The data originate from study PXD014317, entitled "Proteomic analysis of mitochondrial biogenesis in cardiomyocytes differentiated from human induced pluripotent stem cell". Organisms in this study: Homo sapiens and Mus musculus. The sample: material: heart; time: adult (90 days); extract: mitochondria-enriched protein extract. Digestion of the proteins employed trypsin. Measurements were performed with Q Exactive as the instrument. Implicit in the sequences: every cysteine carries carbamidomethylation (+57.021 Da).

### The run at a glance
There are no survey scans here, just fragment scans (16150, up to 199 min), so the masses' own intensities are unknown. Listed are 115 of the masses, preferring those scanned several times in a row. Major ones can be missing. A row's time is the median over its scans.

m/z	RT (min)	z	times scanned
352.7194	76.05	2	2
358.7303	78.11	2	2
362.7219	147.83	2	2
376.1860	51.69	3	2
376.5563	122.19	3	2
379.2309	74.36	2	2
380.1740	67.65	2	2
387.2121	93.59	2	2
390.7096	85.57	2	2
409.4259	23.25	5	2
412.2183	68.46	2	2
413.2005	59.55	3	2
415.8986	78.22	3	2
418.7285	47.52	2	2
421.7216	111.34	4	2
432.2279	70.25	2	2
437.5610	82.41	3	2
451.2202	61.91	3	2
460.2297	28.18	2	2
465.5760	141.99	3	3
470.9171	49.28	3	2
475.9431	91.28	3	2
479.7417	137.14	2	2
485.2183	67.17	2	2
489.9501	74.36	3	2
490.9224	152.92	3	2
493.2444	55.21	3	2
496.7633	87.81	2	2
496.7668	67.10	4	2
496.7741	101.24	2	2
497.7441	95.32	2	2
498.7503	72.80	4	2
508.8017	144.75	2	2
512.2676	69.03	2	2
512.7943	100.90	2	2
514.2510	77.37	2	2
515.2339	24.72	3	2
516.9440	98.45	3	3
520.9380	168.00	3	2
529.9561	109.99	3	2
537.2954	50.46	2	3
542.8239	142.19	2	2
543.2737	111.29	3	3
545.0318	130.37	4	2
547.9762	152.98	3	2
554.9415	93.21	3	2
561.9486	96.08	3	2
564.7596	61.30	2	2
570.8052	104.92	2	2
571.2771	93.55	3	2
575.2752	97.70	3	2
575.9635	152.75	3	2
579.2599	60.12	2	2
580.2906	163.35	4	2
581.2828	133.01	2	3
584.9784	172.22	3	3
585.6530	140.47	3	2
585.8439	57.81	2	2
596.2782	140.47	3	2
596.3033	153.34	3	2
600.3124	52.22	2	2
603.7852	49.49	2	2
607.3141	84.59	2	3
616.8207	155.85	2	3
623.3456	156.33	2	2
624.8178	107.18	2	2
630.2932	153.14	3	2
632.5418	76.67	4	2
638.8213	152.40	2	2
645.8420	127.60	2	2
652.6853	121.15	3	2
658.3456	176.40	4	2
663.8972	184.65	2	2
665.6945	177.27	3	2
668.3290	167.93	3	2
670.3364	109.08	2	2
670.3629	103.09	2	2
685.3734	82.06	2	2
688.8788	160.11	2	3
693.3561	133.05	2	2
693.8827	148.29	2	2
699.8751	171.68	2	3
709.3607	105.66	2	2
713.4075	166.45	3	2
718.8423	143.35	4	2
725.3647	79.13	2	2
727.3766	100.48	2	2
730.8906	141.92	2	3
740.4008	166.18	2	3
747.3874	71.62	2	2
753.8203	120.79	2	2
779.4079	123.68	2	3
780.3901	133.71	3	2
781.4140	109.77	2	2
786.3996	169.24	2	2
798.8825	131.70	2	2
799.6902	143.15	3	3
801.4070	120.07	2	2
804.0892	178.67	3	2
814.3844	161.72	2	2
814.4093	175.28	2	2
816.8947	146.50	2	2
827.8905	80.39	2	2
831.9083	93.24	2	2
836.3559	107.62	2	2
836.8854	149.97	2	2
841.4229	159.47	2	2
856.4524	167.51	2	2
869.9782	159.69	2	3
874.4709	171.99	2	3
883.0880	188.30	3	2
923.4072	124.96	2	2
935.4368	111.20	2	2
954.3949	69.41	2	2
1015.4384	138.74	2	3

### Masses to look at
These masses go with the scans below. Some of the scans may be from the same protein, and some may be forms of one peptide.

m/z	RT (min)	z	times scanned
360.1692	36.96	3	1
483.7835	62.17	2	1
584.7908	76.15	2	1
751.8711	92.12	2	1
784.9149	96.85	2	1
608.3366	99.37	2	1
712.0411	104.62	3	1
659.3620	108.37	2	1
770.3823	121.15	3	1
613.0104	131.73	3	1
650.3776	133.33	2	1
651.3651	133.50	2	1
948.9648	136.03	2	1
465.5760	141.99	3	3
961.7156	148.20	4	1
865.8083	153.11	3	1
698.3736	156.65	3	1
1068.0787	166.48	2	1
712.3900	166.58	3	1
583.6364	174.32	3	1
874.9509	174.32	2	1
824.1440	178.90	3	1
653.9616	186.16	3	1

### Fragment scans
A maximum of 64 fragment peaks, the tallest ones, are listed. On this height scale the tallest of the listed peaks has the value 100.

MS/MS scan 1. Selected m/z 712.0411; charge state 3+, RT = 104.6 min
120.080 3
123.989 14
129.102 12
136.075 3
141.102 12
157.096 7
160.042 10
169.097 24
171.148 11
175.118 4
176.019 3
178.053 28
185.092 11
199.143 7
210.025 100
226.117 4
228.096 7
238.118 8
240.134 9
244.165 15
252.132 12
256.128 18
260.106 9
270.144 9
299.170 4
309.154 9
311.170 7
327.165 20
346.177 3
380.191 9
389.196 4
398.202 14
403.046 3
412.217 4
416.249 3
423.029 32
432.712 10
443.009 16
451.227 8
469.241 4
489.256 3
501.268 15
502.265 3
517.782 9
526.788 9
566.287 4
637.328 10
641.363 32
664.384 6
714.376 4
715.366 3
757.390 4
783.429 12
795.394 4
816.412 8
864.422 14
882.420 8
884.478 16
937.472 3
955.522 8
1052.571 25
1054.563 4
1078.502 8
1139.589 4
Ion assignments: y1-H2O 129.102, a2 157.096, b2 185.092, b3-H2O 238.118, PAA internal 240.134, y2 244.165, PAT-H2O internal 252.132, b3 256.128, PAT internal 270.144, a4 299.170, b4-H2O 309.154, AAPA internal 311.170, b4 327.165, APQT internal 398.202, PATAA internal 412.217, y4 416.249, PAAASA internal 469.241, y11-H2O++ 517.782, y11++ 526.788, b7 566.287, b8 637.328, y6 641.363, y8 783.429, b10 795.394, b11-H2O 864.422, b11 882.420, y9 884.478, y10 955.522, y11 1052.571, y12 1139.589
Top hit: SPAAPAAASASLSPATAAPQTAPK
Estimated probability: 0.98
Not ruled out: none in contention
Source protein: Nascent polypeptide-associated complex subunit alpha, muscle-specific form (Naca, P70670)

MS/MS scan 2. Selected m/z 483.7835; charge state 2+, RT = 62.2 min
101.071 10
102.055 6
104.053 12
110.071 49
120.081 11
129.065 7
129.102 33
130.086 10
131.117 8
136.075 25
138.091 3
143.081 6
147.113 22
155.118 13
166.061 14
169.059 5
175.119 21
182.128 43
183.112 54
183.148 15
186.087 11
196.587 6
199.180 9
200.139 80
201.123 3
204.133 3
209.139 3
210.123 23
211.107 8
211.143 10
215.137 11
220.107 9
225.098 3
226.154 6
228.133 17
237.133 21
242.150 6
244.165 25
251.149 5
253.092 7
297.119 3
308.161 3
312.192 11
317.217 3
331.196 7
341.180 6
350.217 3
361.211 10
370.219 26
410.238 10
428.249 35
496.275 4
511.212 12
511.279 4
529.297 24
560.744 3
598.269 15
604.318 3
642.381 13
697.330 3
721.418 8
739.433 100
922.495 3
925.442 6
Ion assignments: a1 101.071, y1-H2O 129.102, y1-NH3 130.086, y1 147.113, PL-CO internal 183.148, a2 200.139, b2-H2O 210.123, b2-NH3 211.107, PL internal 211.143, LT internal 215.137, y2-H2O 226.154, b2 228.133, y2 244.165, b3-NH3 308.161, PLT internal 312.192, y3 331.196, y7-H2O++ 361.211, y7++ 370.219, y4-H2O 410.238, y4 428.249, PLTPS internal 496.275, y5 529.297, y6 642.381, y7-H2O 721.418, y7 739.433
Top hit: QVPLTPSPK
Estimated probability: 0.99
Not ruled out: none in contention
Source protein: Nascent polypeptide-associated complex subunit alpha, muscle-specific form (Naca, P70670)

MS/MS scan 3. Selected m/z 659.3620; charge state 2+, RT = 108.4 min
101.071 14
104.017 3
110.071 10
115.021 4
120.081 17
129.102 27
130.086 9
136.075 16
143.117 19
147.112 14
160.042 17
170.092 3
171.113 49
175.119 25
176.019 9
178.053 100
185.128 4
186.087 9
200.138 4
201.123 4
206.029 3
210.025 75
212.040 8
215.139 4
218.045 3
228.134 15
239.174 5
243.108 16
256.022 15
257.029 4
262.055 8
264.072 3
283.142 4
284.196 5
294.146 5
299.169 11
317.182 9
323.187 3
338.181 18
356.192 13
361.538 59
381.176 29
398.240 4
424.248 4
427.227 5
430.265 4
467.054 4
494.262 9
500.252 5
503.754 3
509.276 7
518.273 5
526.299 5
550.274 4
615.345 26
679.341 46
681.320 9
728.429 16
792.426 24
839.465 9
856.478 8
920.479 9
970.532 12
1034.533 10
Ion assignments: Q immonium 101.071, y1-H2O 129.102, y1-NH3 130.086, a2 143.117, y1 147.112, b2 171.113, b3 284.196, y2 294.146, ALN internal 299.169, y3-CH4SO 317.182, LNQ internal 356.192, y3 381.176, b4 398.240, ALNQ internal 427.227, y4-CH4SO 430.265, y4 494.262, b5-NH3 509.276, b5 526.299, y6-CH4SO 615.345, y6 679.341, y7-CH4SO 728.429, y7 792.426, y8 920.479, y9-CH4SO 970.532, y9 1034.533
Top hit: VALNQIGQISM(ox)K
Estimated probability: 0.99
Not ruled out: none in contention
Source protein: Ribosome-recycling factor, mitochondrial (Mrrf, Q9D6S7)

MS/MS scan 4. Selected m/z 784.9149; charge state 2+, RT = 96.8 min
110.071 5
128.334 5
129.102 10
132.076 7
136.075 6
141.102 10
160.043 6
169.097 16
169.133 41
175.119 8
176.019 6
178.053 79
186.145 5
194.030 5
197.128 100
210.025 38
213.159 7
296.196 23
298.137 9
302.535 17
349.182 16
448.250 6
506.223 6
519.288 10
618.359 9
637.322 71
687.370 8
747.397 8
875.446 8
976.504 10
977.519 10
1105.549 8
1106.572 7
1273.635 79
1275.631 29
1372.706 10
Ion assignments: PA-CO internal 141.102, PA internal 169.097, a2 169.133, y1 175.119, b2 197.128, b3 296.196, PAE internal 298.137, y3 349.182, y4 448.250, y5 519.288, y6 618.359, y12++ 637.322, y7 747.397, y9 976.504, y10 1105.549, y12 1273.635, y13 1372.706
Top hit: VPVPAETQEVAVSSR
Estimated probability: 0.99
Not ruled out: none in contention
Source protein: Nascent polypeptide-associated complex subunit alpha, muscle-specific form (Naca, P70670)

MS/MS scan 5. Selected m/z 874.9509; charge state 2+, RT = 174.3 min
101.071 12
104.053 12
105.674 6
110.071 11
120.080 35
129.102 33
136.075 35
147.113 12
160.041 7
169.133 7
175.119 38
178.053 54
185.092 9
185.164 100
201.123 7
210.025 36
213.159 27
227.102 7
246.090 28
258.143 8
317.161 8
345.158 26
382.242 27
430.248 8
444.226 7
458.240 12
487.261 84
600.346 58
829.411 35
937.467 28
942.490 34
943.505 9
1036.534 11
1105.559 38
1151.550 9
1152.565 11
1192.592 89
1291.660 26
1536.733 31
Ion assignments: Q immonium 101.071, M immonium 104.053, Y immonium 136.075, y1 175.119, PS internal 185.092, a2 185.164, b2 213.159, GGM internal 246.090, VGGM internal 345.158, a5 430.248, b5 458.240, y4 487.261, y5 600.346, y7 829.411, y8 942.490, y9 1105.559, y10 1192.592, y11 1291.660, y14 1536.733
Top hit: LVGGMVSYLNDLPSQR
Estimated probability: 0.99
Not ruled out: none in contention
Source protein: Peroxisomal acyl-coenzyme A oxidase 1 (Acox1, Q9R0H0)

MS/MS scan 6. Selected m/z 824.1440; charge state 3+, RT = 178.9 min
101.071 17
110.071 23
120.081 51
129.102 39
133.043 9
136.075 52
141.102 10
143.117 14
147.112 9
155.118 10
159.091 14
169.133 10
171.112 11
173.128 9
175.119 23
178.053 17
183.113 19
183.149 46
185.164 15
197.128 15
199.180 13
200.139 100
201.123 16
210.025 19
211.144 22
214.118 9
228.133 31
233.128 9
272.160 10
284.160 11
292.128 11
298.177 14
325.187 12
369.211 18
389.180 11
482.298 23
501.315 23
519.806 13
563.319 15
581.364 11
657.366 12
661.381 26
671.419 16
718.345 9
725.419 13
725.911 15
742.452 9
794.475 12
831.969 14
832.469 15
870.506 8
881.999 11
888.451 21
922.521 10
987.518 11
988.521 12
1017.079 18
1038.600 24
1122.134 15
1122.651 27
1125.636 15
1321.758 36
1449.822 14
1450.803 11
Ion assignments: Q immonium 101.071, y1-H2O 129.102, y1 147.112, a2 200.139, b2 228.133, ISA internal 272.160, PVS internal 284.160, PIS internal 298.177, b3 325.187, PISA internal 369.211, PISAL internal 482.298, y4 501.315, y10++ 519.806, y11++ 563.319, PISALV internal 581.364, y13++ 661.381, y6 671.419, y15++ 725.419, y7 742.452, y17++ 831.969, y17++ 13C 832.469, y8 870.506, b9 922.521, y21++ 1017.079, y10 1038.600, y23++ 1122.134, y11 1125.636, y13 1321.758, y15 1449.822
Top hit: NLPISALVNVGAPVSPAQAGLPTRK
Estimated probability: 0.99
Not ruled out: none in contention
Source protein: Nascent polypeptide-associated complex subunit alpha, muscle-specific form (Naca, P70670)

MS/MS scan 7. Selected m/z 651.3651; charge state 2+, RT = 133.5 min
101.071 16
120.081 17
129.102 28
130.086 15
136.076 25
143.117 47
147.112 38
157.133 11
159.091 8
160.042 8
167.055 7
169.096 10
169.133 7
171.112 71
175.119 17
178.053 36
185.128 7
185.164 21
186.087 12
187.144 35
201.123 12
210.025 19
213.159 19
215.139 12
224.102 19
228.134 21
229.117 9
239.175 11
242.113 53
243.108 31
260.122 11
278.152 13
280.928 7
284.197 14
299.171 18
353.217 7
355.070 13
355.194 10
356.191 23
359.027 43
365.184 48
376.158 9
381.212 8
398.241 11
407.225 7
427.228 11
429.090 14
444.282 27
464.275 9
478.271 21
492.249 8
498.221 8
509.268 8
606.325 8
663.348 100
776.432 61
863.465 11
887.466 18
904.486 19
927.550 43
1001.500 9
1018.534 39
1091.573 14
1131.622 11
Against scan 3, the neutral mass is about 15.99 Da lighter. Shared peaks include scan 3's b2, b3, b4 and y1. Shifted by that mass: scan 3's y2 to 278.152, y3 to 365.184, y4 to 478.271, y6 to 663.348, y7 to 776.432.
Ion assignments: Q immonium 101.071, y1-H2O 129.102, y1-NH3 130.086, a2 143.117, y1 147.112, AL-CO internal 157.133, b2 171.112, AL internal 185.128, GQ internal 186.087, IS internal 201.123, LN internal 228.134, NQ internal 243.108, y2 278.152, b3 284.197, ALN internal 299.171, LNQ internal 356.191, y3 365.184, b4-NH3 381.212, b4 398.241, ALNQ internal 427.228, y4 478.271, b5-NH3 509.268, y5 606.325, y6 663.348, y7 776.432, y8-NH3 887.466, y8 904.486, y9-NH3 1001.500, y9 1018.534, y10 1131.622
Top hit: VALNQIGQISMK
Estimated probability: 0.99
Not ruled out: none in contention
Source protein: Ribosome-recycling factor, mitochondrial (Mrrf, Q9D6S7)

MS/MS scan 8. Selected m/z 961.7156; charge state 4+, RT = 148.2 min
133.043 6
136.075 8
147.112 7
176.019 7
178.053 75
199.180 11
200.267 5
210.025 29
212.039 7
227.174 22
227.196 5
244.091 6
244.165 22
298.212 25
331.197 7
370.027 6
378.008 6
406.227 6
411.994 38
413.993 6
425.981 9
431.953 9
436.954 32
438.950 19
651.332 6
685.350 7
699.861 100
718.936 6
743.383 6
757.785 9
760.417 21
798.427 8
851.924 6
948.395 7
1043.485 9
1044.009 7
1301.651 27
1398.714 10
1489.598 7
Ion assignments: C(cam) immonium 133.043, y1 147.112, a2 199.180, b2 227.174, NE internal 244.091, y2 244.165, b3 298.212, y3 331.197, y14++ 651.332, y15++ 699.861, y16++ 743.383, y8 760.417, b9 798.427, b22++ 1043.485, y14 1301.651, y15 1398.714
Top hit: LLAVDSGAAPSDDKGSSAVTNELCSPPGSSNVAGTSLSPK
Estimated probability: 0.90
Not ruled out: none in contention
Source protein: Nascent polypeptide-associated complex subunit alpha, muscle-specific form (Naca, P70670)

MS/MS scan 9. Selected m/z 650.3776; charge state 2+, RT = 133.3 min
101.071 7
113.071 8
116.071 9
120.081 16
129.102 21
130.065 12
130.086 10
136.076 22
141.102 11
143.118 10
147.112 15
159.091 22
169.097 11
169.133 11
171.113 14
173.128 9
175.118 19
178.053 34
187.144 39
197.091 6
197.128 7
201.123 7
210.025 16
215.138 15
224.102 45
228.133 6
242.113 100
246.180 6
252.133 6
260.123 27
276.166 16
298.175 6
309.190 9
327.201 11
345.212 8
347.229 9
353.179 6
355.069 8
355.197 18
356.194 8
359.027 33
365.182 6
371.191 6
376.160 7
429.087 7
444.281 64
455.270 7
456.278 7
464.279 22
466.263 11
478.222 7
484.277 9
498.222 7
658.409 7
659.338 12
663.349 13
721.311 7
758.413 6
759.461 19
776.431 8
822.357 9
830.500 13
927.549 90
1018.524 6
Ion assignments: y1-H2O 129.102, y1-NH3 130.086, y1 147.112, b3-H2O 242.113, b3 260.123, LPS internal 298.175, y3 347.229, b4-H2O 355.197, PATT internal 371.191, y4 444.281, y9-H2O++ 455.270, y9++ 464.279, PATTL internal 484.277, y6 658.409, y7 759.461, y8 830.500, y9 927.549
Top hit: ASTLPATTLPSLK
Estimated probability: 0.99
Not ruled out: none in contention
Source protein: Nascent polypeptide-associated complex subunit alpha, muscle-specific form (Naca, P70670)

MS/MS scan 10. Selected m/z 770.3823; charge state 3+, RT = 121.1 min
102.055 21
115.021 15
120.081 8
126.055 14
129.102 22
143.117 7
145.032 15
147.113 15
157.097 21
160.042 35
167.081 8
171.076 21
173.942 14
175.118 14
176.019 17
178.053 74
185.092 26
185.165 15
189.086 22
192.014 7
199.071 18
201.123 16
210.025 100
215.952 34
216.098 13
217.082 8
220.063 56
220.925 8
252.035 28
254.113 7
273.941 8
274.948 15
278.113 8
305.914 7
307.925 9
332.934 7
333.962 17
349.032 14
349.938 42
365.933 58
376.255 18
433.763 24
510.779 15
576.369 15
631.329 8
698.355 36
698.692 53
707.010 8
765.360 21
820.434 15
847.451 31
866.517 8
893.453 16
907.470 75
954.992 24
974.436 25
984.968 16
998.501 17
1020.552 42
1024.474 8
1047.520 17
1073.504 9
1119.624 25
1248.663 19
Ion assignments: a1 102.055, y1-H2O 129.102, y1 147.113, a2 189.086, b2-H2O 199.071, b2 217.082, y3 376.255, y9++ 510.779, y5 576.369, y20+++ 698.355, y20+++ 13C 698.692, y7 820.434, y16++ 847.451, y8 907.470, y18++ 954.992, y19++ 998.501, y9 1020.552, b21-NH3++ 1073.504, y10 1119.624, y11 1248.663
Top hit: ESPSSQSASSLEVLSEDTVTKK
Estimated probability: 0.99
Not ruled out: none in contention
Source protein: Nascent polypeptide-associated complex subunit alpha, muscle-specific form (Naca, P70670)

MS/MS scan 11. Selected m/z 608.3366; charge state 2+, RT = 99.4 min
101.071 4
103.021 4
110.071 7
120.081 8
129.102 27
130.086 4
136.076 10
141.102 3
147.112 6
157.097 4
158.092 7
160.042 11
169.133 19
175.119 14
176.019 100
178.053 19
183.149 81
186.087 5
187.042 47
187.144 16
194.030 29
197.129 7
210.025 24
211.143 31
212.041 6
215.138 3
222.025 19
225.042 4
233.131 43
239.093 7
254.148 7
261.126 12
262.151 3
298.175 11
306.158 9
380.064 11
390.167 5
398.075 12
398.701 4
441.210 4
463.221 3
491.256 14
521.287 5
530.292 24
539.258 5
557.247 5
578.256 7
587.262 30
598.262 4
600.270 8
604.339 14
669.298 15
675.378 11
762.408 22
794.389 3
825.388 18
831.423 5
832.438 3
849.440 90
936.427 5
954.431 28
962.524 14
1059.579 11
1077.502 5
Ion assignments: Q immonium 101.071, a2 129.102, b2 157.097, y1-NH3 158.092, y1 175.119, b3 254.148, y2 262.151, PIS internal 298.175, y4 491.256, y10-H2O++ 521.287, y10++ 530.292, y5 604.339, y6 675.378, y7 762.408, y8-H2O 831.423, y8 849.440, y9 962.524, y10 1059.579
Top hit: GVPISSALTQSR
Estimated probability: 0.99
Not ruled out: none in contention
Source protein: Nascent polypeptide-associated complex subunit alpha, muscle-specific form (Naca, P70670)
Likely co-fragmented peptide: M(ox)IEGVAYEMR (2+, m/z 607.78): b2 261.126, y2 306.158, b3 390.167, y4 598.262, y5 669.298, y7 825.388, y8 954.431

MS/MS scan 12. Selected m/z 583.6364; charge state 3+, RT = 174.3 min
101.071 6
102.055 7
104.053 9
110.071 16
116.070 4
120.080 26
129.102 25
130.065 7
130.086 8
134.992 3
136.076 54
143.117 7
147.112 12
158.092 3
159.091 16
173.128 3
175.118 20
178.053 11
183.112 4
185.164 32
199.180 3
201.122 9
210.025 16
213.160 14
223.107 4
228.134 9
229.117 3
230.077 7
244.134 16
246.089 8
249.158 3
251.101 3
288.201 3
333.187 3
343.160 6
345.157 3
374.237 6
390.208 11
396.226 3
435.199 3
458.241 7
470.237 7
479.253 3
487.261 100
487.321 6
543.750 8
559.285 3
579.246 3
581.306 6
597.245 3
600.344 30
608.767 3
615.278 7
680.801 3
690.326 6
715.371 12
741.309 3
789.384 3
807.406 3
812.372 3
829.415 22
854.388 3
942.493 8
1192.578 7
Same neutral mass as scan 5, at another charge and at about the same time. Recurring here: scan 5's b2, b5, y1, y4, y5, y7 and y8.
Ion assignments: Q immonium 101.071, M immonium 104.053, Y immonium 136.076, y1-NH3 158.092, y1 175.118, a2 185.164, DL-CO internal 201.122, b2 213.160, SY-CO internal 223.107, LN internal 228.134, DL internal 229.117, ND internal 230.077, y4++ 244.134, GGM internal 246.089, SY internal 251.101, LND internal 343.160, VGGM internal 345.157, y3 390.208, b5 458.241, y4-NH3 470.237, y4 487.261, y5 600.344, y6 715.371, b8 807.406, y7 829.415, y8 942.493
Top hit: LVGGMVSYLNDLPSQR
Estimated probability: 0.99
Not ruled out: none in contention
Source protein: Peroxisomal acyl-coenzyme A oxidase 1 (Acox1, Q9R0H0)

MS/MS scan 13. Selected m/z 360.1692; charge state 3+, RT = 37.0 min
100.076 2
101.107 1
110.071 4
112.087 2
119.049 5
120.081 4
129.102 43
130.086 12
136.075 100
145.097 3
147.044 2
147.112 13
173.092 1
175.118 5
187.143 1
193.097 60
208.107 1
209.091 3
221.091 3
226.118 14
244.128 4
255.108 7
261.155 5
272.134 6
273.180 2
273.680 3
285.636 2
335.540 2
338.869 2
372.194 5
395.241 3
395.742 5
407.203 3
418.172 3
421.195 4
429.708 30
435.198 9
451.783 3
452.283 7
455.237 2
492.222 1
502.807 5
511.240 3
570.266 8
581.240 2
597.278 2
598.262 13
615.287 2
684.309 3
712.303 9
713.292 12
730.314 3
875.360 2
Ion assignments: K immonium 101.107, R-NH3 immonium 112.087, y1-H2O 129.102, y1-NH3 130.086, Y immonium 136.075, y1 147.112, a2 193.097, b2 221.091, y2-NH3 244.128, y2 261.155, DR internal 272.134, y5++ 372.194, y6-NH3++ 421.195, y6++ 429.708, YDR internal 435.198, b4 492.222, y7++ 511.240, RYYN internal 597.278, YDRY internal 598.262
Top hit: GYDRYYNK
Estimated probability: 0.99
Not ruled out: none in contention
Source protein: ATP synthase F(0) complex subunit f, mitochondrial (Atp5mf, P56135)

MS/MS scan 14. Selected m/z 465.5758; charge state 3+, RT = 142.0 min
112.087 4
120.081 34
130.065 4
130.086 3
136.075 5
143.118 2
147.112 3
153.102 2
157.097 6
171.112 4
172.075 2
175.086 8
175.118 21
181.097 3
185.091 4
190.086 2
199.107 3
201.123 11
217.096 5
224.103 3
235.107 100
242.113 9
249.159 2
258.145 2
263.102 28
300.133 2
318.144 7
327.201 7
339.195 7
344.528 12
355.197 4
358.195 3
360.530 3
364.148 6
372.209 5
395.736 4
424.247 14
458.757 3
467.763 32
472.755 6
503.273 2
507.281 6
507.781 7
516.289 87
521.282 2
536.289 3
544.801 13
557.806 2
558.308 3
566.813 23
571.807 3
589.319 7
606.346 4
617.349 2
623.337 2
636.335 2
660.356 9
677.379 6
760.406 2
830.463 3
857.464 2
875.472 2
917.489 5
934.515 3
Ion assignments: R-NH3 immonium 112.087, F immonium 120.081, GI-CO internal 143.118, PS-CO internal 157.097, GI internal 171.112, y1 175.118, TP-H2O internal 181.097, PS internal 185.091, TP internal 199.107, PSG-H2O internal 224.103, a2 235.107, PSG internal 242.113, SGI internal 258.145, b2 263.102, y6++ 339.195, y10+++ 344.528, PSGI internal 355.197, b3 364.148, y7++ 395.736, y8++ 424.247, y9-H2O++ 458.757, y9++ 467.763, y10-H2O++ 507.281, y10-NH3++ 507.781, y10++ 516.289, y11-H2O++ 557.806, y11-H2O++ 13C 558.308, y11++ 566.813, y5-NH3 589.319, y5 606.346, y6-NH3 660.356, y6 677.379, y8-NH3 830.463, y9-NH3 917.489, y9 934.515
Top hit: DFTPSGIAGAFRR
Estimated probability: 0.99
Not ruled out: none in contention
Source protein: ATP synthase F(0) complex subunit f, mitochondrial (Atp5mf, P56135)

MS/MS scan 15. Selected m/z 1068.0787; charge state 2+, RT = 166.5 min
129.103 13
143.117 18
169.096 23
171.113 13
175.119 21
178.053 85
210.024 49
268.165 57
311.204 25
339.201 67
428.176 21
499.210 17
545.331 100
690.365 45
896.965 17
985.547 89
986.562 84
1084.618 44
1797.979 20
Ion assignments: y1-H2O 129.103, VA-CO internal 143.117, b2 169.096, VA internal 171.113, b3 268.165, a4 311.204, b4 339.201, PSNE internal 428.176, PSNEA internal 499.210, y5 545.331, y9 985.547, y10 1084.618
Top hit: APVAPSNEATIVPTEIPTSLK
Estimated probability: 0.90
Not ruled out: none in contention
Source protein: Nascent polypeptide-associated complex subunit alpha, muscle-specific form (Naca, P70670)

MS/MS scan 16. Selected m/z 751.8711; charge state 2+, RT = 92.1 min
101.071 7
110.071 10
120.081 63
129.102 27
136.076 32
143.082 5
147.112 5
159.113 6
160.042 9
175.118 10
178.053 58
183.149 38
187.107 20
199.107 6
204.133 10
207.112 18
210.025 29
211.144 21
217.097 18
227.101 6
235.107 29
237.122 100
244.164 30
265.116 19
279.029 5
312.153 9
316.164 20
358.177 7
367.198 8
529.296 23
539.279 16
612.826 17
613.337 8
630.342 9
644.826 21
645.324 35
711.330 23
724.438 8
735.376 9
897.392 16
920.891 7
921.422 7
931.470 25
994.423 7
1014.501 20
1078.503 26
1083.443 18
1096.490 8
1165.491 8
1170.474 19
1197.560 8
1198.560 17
Ion assignments: y1-H2O 129.102, y1 147.112, a2 187.107, y2 244.164, b3 312.153, y5 529.296, y12-CH4SO++ 612.826, y6 630.342, y12++ 644.826, y9 931.470, y10-CH4SO 1014.501, y10 1078.503
Top hit: VDPIM(ox)SDVTPTSPK
Estimated probability: 0.99
Not ruled out: none in contention
Source protein: Nascent polypeptide-associated complex subunit alpha, muscle-specific form (Naca, P70670)

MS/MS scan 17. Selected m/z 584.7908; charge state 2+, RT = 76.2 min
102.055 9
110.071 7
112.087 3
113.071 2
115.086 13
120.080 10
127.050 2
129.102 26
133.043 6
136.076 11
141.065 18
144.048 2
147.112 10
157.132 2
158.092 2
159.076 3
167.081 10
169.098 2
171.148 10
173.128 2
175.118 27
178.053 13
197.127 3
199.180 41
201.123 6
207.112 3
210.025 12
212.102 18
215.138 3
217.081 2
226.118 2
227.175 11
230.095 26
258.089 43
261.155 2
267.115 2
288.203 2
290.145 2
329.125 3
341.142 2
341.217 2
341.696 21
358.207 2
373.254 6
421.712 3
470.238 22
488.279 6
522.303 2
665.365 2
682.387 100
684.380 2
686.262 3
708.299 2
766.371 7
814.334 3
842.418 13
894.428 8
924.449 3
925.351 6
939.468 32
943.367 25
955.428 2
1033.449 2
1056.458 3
Ion assignments: R-NH3 immonium 112.087, C(cam) immonium 133.043, b2-H2O 141.065, y1-NH3 158.092, b2 159.076, AP internal 169.098, y1 175.118, b3-H2O 212.102, PC-CO internal 230.095, PC internal 258.089, APC internal 329.125, y6++ 341.696, y3 373.254, y7++ 421.712, y8++ 470.238, y4 488.279, y6-NH3 665.365, y6 682.387, y7 842.418, y8 939.468
Top hit: GTAPCPPDVVR
Estimated probability: 0.99
Not ruled out: none in contention
Source protein: Nascent polypeptide-associated complex subunit alpha, muscle-specific form (Naca, P70670)

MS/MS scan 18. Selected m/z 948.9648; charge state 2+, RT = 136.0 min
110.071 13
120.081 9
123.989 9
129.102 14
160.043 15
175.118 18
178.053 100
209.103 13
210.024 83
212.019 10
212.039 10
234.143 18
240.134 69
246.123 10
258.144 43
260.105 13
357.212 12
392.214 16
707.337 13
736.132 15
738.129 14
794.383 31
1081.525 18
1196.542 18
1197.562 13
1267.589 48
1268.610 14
Ion assignments: y1-H2O 129.102, y2 234.143, b3-H2O 240.134, b3 258.144, VC internal 260.105, b4 357.212, y4 392.214, y8 794.383, y11 1081.525, y12 1196.542, y13 1267.589
Top hit: GTVVCLADSSLDTSVSASK
Estimated probability: 0.90
Not ruled out: none in contention
Source protein: Nascent polypeptide-associated complex subunit alpha, muscle-specific form (Naca, P70670)

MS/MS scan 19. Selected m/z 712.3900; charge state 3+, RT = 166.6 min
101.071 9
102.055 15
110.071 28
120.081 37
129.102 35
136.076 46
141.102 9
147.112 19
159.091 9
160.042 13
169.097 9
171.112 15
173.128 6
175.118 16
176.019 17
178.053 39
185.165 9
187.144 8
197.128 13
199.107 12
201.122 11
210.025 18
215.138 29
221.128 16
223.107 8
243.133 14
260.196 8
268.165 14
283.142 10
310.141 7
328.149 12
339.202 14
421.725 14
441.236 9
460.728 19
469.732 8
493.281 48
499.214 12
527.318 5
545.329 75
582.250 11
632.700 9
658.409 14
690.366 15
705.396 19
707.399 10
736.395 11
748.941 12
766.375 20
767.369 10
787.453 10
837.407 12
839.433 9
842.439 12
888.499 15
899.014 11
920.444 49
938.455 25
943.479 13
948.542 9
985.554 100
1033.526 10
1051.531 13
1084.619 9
Same neutral mass as scan 15, in a different charge state and at about the same time. Recurring here: that scan's b2, b3, b4, y5, y9 and y10.
Ion assignments: E immonium 102.055, y1-H2O 129.102, a2 141.102, y1 147.112, b2 169.097, VA internal 171.112, SL-CO internal 173.128, TI-CO internal 187.144, PV internal 197.128, PT internal 199.107, SL internal 201.122, TI internal 215.138, EI internal 243.133, y2 260.196, b3 268.165, PTE-H2O internal 310.141, PTE internal 328.149, b4 339.202, PTEI internal 441.236, y9++ 493.281, PSNEA internal 499.214, y5-H2O 527.318, y5 545.329, y6 658.409, b8 766.375, y7 787.453, b9 837.407, y8 888.499, b10-H2O 920.444, b10 938.455, y9 985.554, b11-H2O 1033.526, b11 1051.531, y10 1084.619
Top hit: APVAPSNEATIVPTEIPTSLK
Estimated probability: 0.99
Not ruled out: none in contention
Source protein: Nascent polypeptide-associated complex subunit alpha, muscle-specific form (Naca, P70670)

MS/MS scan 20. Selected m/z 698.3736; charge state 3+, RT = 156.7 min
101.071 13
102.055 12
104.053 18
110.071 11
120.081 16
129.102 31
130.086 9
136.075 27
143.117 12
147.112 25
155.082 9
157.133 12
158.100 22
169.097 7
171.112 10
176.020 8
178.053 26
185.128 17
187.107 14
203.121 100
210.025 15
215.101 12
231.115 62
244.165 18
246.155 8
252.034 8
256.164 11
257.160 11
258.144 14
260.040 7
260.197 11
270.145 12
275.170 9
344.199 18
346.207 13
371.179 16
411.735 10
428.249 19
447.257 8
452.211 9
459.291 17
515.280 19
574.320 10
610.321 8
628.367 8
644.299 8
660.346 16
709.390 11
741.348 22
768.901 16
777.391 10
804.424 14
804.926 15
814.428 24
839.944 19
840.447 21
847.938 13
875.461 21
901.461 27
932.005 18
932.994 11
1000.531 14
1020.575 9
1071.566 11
Ion assignments: a1 102.055, y1-H2O 129.102, y1-NH3 130.086, y1 147.112, y2 244.165, VGV internal 256.164, y5++ 258.144, a3 270.145, y4 428.249, b5-H2O 452.211, y5 515.280, y6 628.367, y8 814.428, y9 901.461, y10 1000.531, y11 1071.566
Top hit: EAPATPSVGVIAVSGEISPSPK
Estimated probability: 0.90
Not ruled out: none in contention
Source protein: Nascent polypeptide-associated complex subunit alpha, muscle-specific form (Naca, P70670)

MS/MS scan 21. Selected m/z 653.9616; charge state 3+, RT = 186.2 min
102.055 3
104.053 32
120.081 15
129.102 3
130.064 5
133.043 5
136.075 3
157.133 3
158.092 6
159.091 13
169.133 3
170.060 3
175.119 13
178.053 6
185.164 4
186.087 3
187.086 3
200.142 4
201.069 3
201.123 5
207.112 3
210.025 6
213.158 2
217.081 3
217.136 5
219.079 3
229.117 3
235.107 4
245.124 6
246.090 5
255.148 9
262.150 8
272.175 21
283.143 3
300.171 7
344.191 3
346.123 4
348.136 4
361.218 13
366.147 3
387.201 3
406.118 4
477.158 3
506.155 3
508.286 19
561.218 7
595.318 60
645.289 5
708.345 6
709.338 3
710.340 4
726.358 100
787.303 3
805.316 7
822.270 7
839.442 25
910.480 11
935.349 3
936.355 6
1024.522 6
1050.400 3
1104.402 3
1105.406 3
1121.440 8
Ion assignments: E immonium 102.055, M immonium 104.053, F immonium 120.081, C(cam) immonium 133.043, y1-NH3 158.092, W immonium 159.091, y1 175.119, NA internal 186.087, MS-H2O internal 201.069, LS internal 201.123, SF-CO internal 207.112, SE internal 217.081, MS internal 219.079, SF internal 235.107, y2-NH3 245.124, MN internal 246.090, y2 262.150, a2 272.175, b2 300.171, y3-NH3 344.191, SEE internal 346.123, MSF-H2O internal 348.136, y3 361.218, MSF internal 366.147, b3 387.201, CMN internal 406.118, CMNA internal 477.158, SEEC internal 506.155, y4 508.286, y5 595.318, b5 645.289, y6-H2O 708.345, y6-NH3 709.338, y6 726.358, b6-H2O 787.303, b6 805.316, y7 839.442, y8 910.480, b7 936.355, y9 1024.522, b8 1050.400, b9-NH3 1104.402, b9-NH3 13C 1105.406, b9 1121.440
Top hit: WLSEECMNAIMSFVSR
Estimated probability: 0.99
Not ruled out: none in contention
Source protein: Enoyl-CoA delta isomerase 2 (Eci2, Q9WUR2)

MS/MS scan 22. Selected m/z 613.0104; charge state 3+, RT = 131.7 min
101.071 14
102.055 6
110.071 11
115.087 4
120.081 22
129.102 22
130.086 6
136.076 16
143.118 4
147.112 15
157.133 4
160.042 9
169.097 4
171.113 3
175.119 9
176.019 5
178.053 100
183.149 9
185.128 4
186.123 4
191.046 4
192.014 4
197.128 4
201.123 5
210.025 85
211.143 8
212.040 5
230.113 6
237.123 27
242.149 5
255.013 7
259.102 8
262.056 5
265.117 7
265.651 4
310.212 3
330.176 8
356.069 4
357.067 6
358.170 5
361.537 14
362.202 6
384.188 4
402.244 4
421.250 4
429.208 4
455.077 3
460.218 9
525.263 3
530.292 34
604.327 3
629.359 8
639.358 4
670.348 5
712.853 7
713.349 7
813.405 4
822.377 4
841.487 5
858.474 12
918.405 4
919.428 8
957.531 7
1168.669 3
Ion assignments: Q immonium 101.071, y1-H2O 129.102, y1-NH3 130.086, y1 147.112, b3 259.102, y5++ 265.651, a4 330.176, b4 358.170, y3 362.202, b5 429.208, b6-NH3 525.263, y5 530.292, y6 629.359, y12-H2O++ 639.358, b7 670.348, y9 957.531
Top hit: GSNVALQPLVTQVPASQK
Estimated probability: 0.99
Not ruled out: none in contention
Source protein: Nascent polypeptide-associated complex subunit alpha, muscle-specific form (Naca, P70670)

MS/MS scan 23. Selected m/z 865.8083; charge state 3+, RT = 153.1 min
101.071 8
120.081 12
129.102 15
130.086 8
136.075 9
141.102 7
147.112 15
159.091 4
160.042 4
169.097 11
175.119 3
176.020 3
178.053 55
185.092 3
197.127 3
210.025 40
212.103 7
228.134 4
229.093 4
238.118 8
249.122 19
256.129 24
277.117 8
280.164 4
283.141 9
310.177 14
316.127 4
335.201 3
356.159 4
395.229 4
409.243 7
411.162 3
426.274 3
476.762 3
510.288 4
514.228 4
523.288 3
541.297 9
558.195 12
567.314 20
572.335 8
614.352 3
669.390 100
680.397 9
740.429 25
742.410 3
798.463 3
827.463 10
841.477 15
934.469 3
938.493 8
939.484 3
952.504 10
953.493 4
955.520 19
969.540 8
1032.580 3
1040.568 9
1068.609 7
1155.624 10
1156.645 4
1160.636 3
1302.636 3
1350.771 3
Ion assignments: Q immonium 101.071, F immonium 120.081, y1-H2O 129.102, y1-NH3 130.086, y1 147.112, PAS-H2O internal 238.118, a2 249.122, PAS internal 256.129, b2 277.117, y6++ 335.201, b3-H2O 356.159, PPSL internal 395.229, y9-NH3++ 476.762, b5-H2O 514.228, PPSLQ internal 523.288, y5 572.335, y6 669.390, y7 740.429, y8 841.477, b9-H2O 939.484, y9-NH3 952.504, y9 969.540, y20++ 1032.580, y10 1040.568
Top hit: EFPASPSIKPVTTSLAQTAPPSLQK
Estimated probability: 0.90
Not ruled out: none in contention
Source protein: Nascent polypeptide-associated complex subunit alpha, muscle-specific form (Naca, P70670)
Likely co-fragmented peptide: EAGGNM(ox)SIQFLGTVYK (2+, m/z 865.92): y2 310.177, y3 409.243, y4 510.288, y5 567.314, y6 680.397, y7 827.463, y8 955.520, y9 1068.609

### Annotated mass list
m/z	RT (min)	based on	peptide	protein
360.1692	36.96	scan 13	GYDRYYNK	Atp5mf
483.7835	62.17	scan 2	QVPLTPSPK	Naca
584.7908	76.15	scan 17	GTAPCPPDVVR	Naca
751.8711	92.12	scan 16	VDPIM(ox)SDVTPTSPK	Naca
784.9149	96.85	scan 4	VPVPAETQEVAVSSR	Naca
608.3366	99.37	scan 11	GVPISSALTQSR	Naca
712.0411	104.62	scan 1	SPAAPAAASASLSPATAAPQTAPK	Naca
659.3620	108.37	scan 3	VALNQIGQISM(ox)K	Mrrf
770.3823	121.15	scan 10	ESPSSQSASSLEVLSEDTVTKK	Naca
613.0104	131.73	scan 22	GSNVALQPLVTQVPASQK	Naca
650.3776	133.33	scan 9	ASTLPATTLPSLK	Naca
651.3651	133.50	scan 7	VALNQIGQISMK	Mrrf
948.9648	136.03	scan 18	GTVVCLADSSLDTSVSASK	Naca
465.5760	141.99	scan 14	DFTPSGIAGAFRR	Atp5mf
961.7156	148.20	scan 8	LLAVDSGAAPSDDKGSSAVTNELCSPPGSSNVAGTSLSPK	Naca
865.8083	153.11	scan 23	EFPASPSIKPVTTSLAQTAPPSLQK	Naca
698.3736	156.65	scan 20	EAPATPSVGVIAVSGEISPSPK	Naca
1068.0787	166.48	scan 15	APVAPSNEATIVPTEIPTSLK	Naca
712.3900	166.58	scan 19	APVAPSNEATIVPTEIPTSLK	Naca
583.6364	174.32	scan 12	LVGGMVSYLNDLPSQR	Acox1
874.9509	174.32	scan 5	LVGGMVSYLNDLPSQR	Acox1
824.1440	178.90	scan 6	NLPISALVNVGAPVSPAQAGLPTRK	Naca
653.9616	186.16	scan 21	WLSEECMNAIMSFVSR	Eci2

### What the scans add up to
- Scans 1, 2, 4, 6, 8, 9, 10, 11, 15, 16, 17, 18, 19, 20, 22 and 23: 15 peptides of Nascent polypeptide-associated complex subunit alpha, muscle-specific form (Naca, P70670). These scans cover residues 194-204, 236-247, 331-370, 377-394, 480-504, 518-539, 691-709, 811-824, 855-875, 1189-1210, 1472-1480, 1529-1543, 1600-1624, 1647-1670 and 1726-1738 of its 2187 residues.
- Scans 13 and 14: 2 peptides of ATP synthase F(0) complex subunit f, mitochondrial (Atp5mf, P56135). These scans cover residues 28-48 of its 88 residues.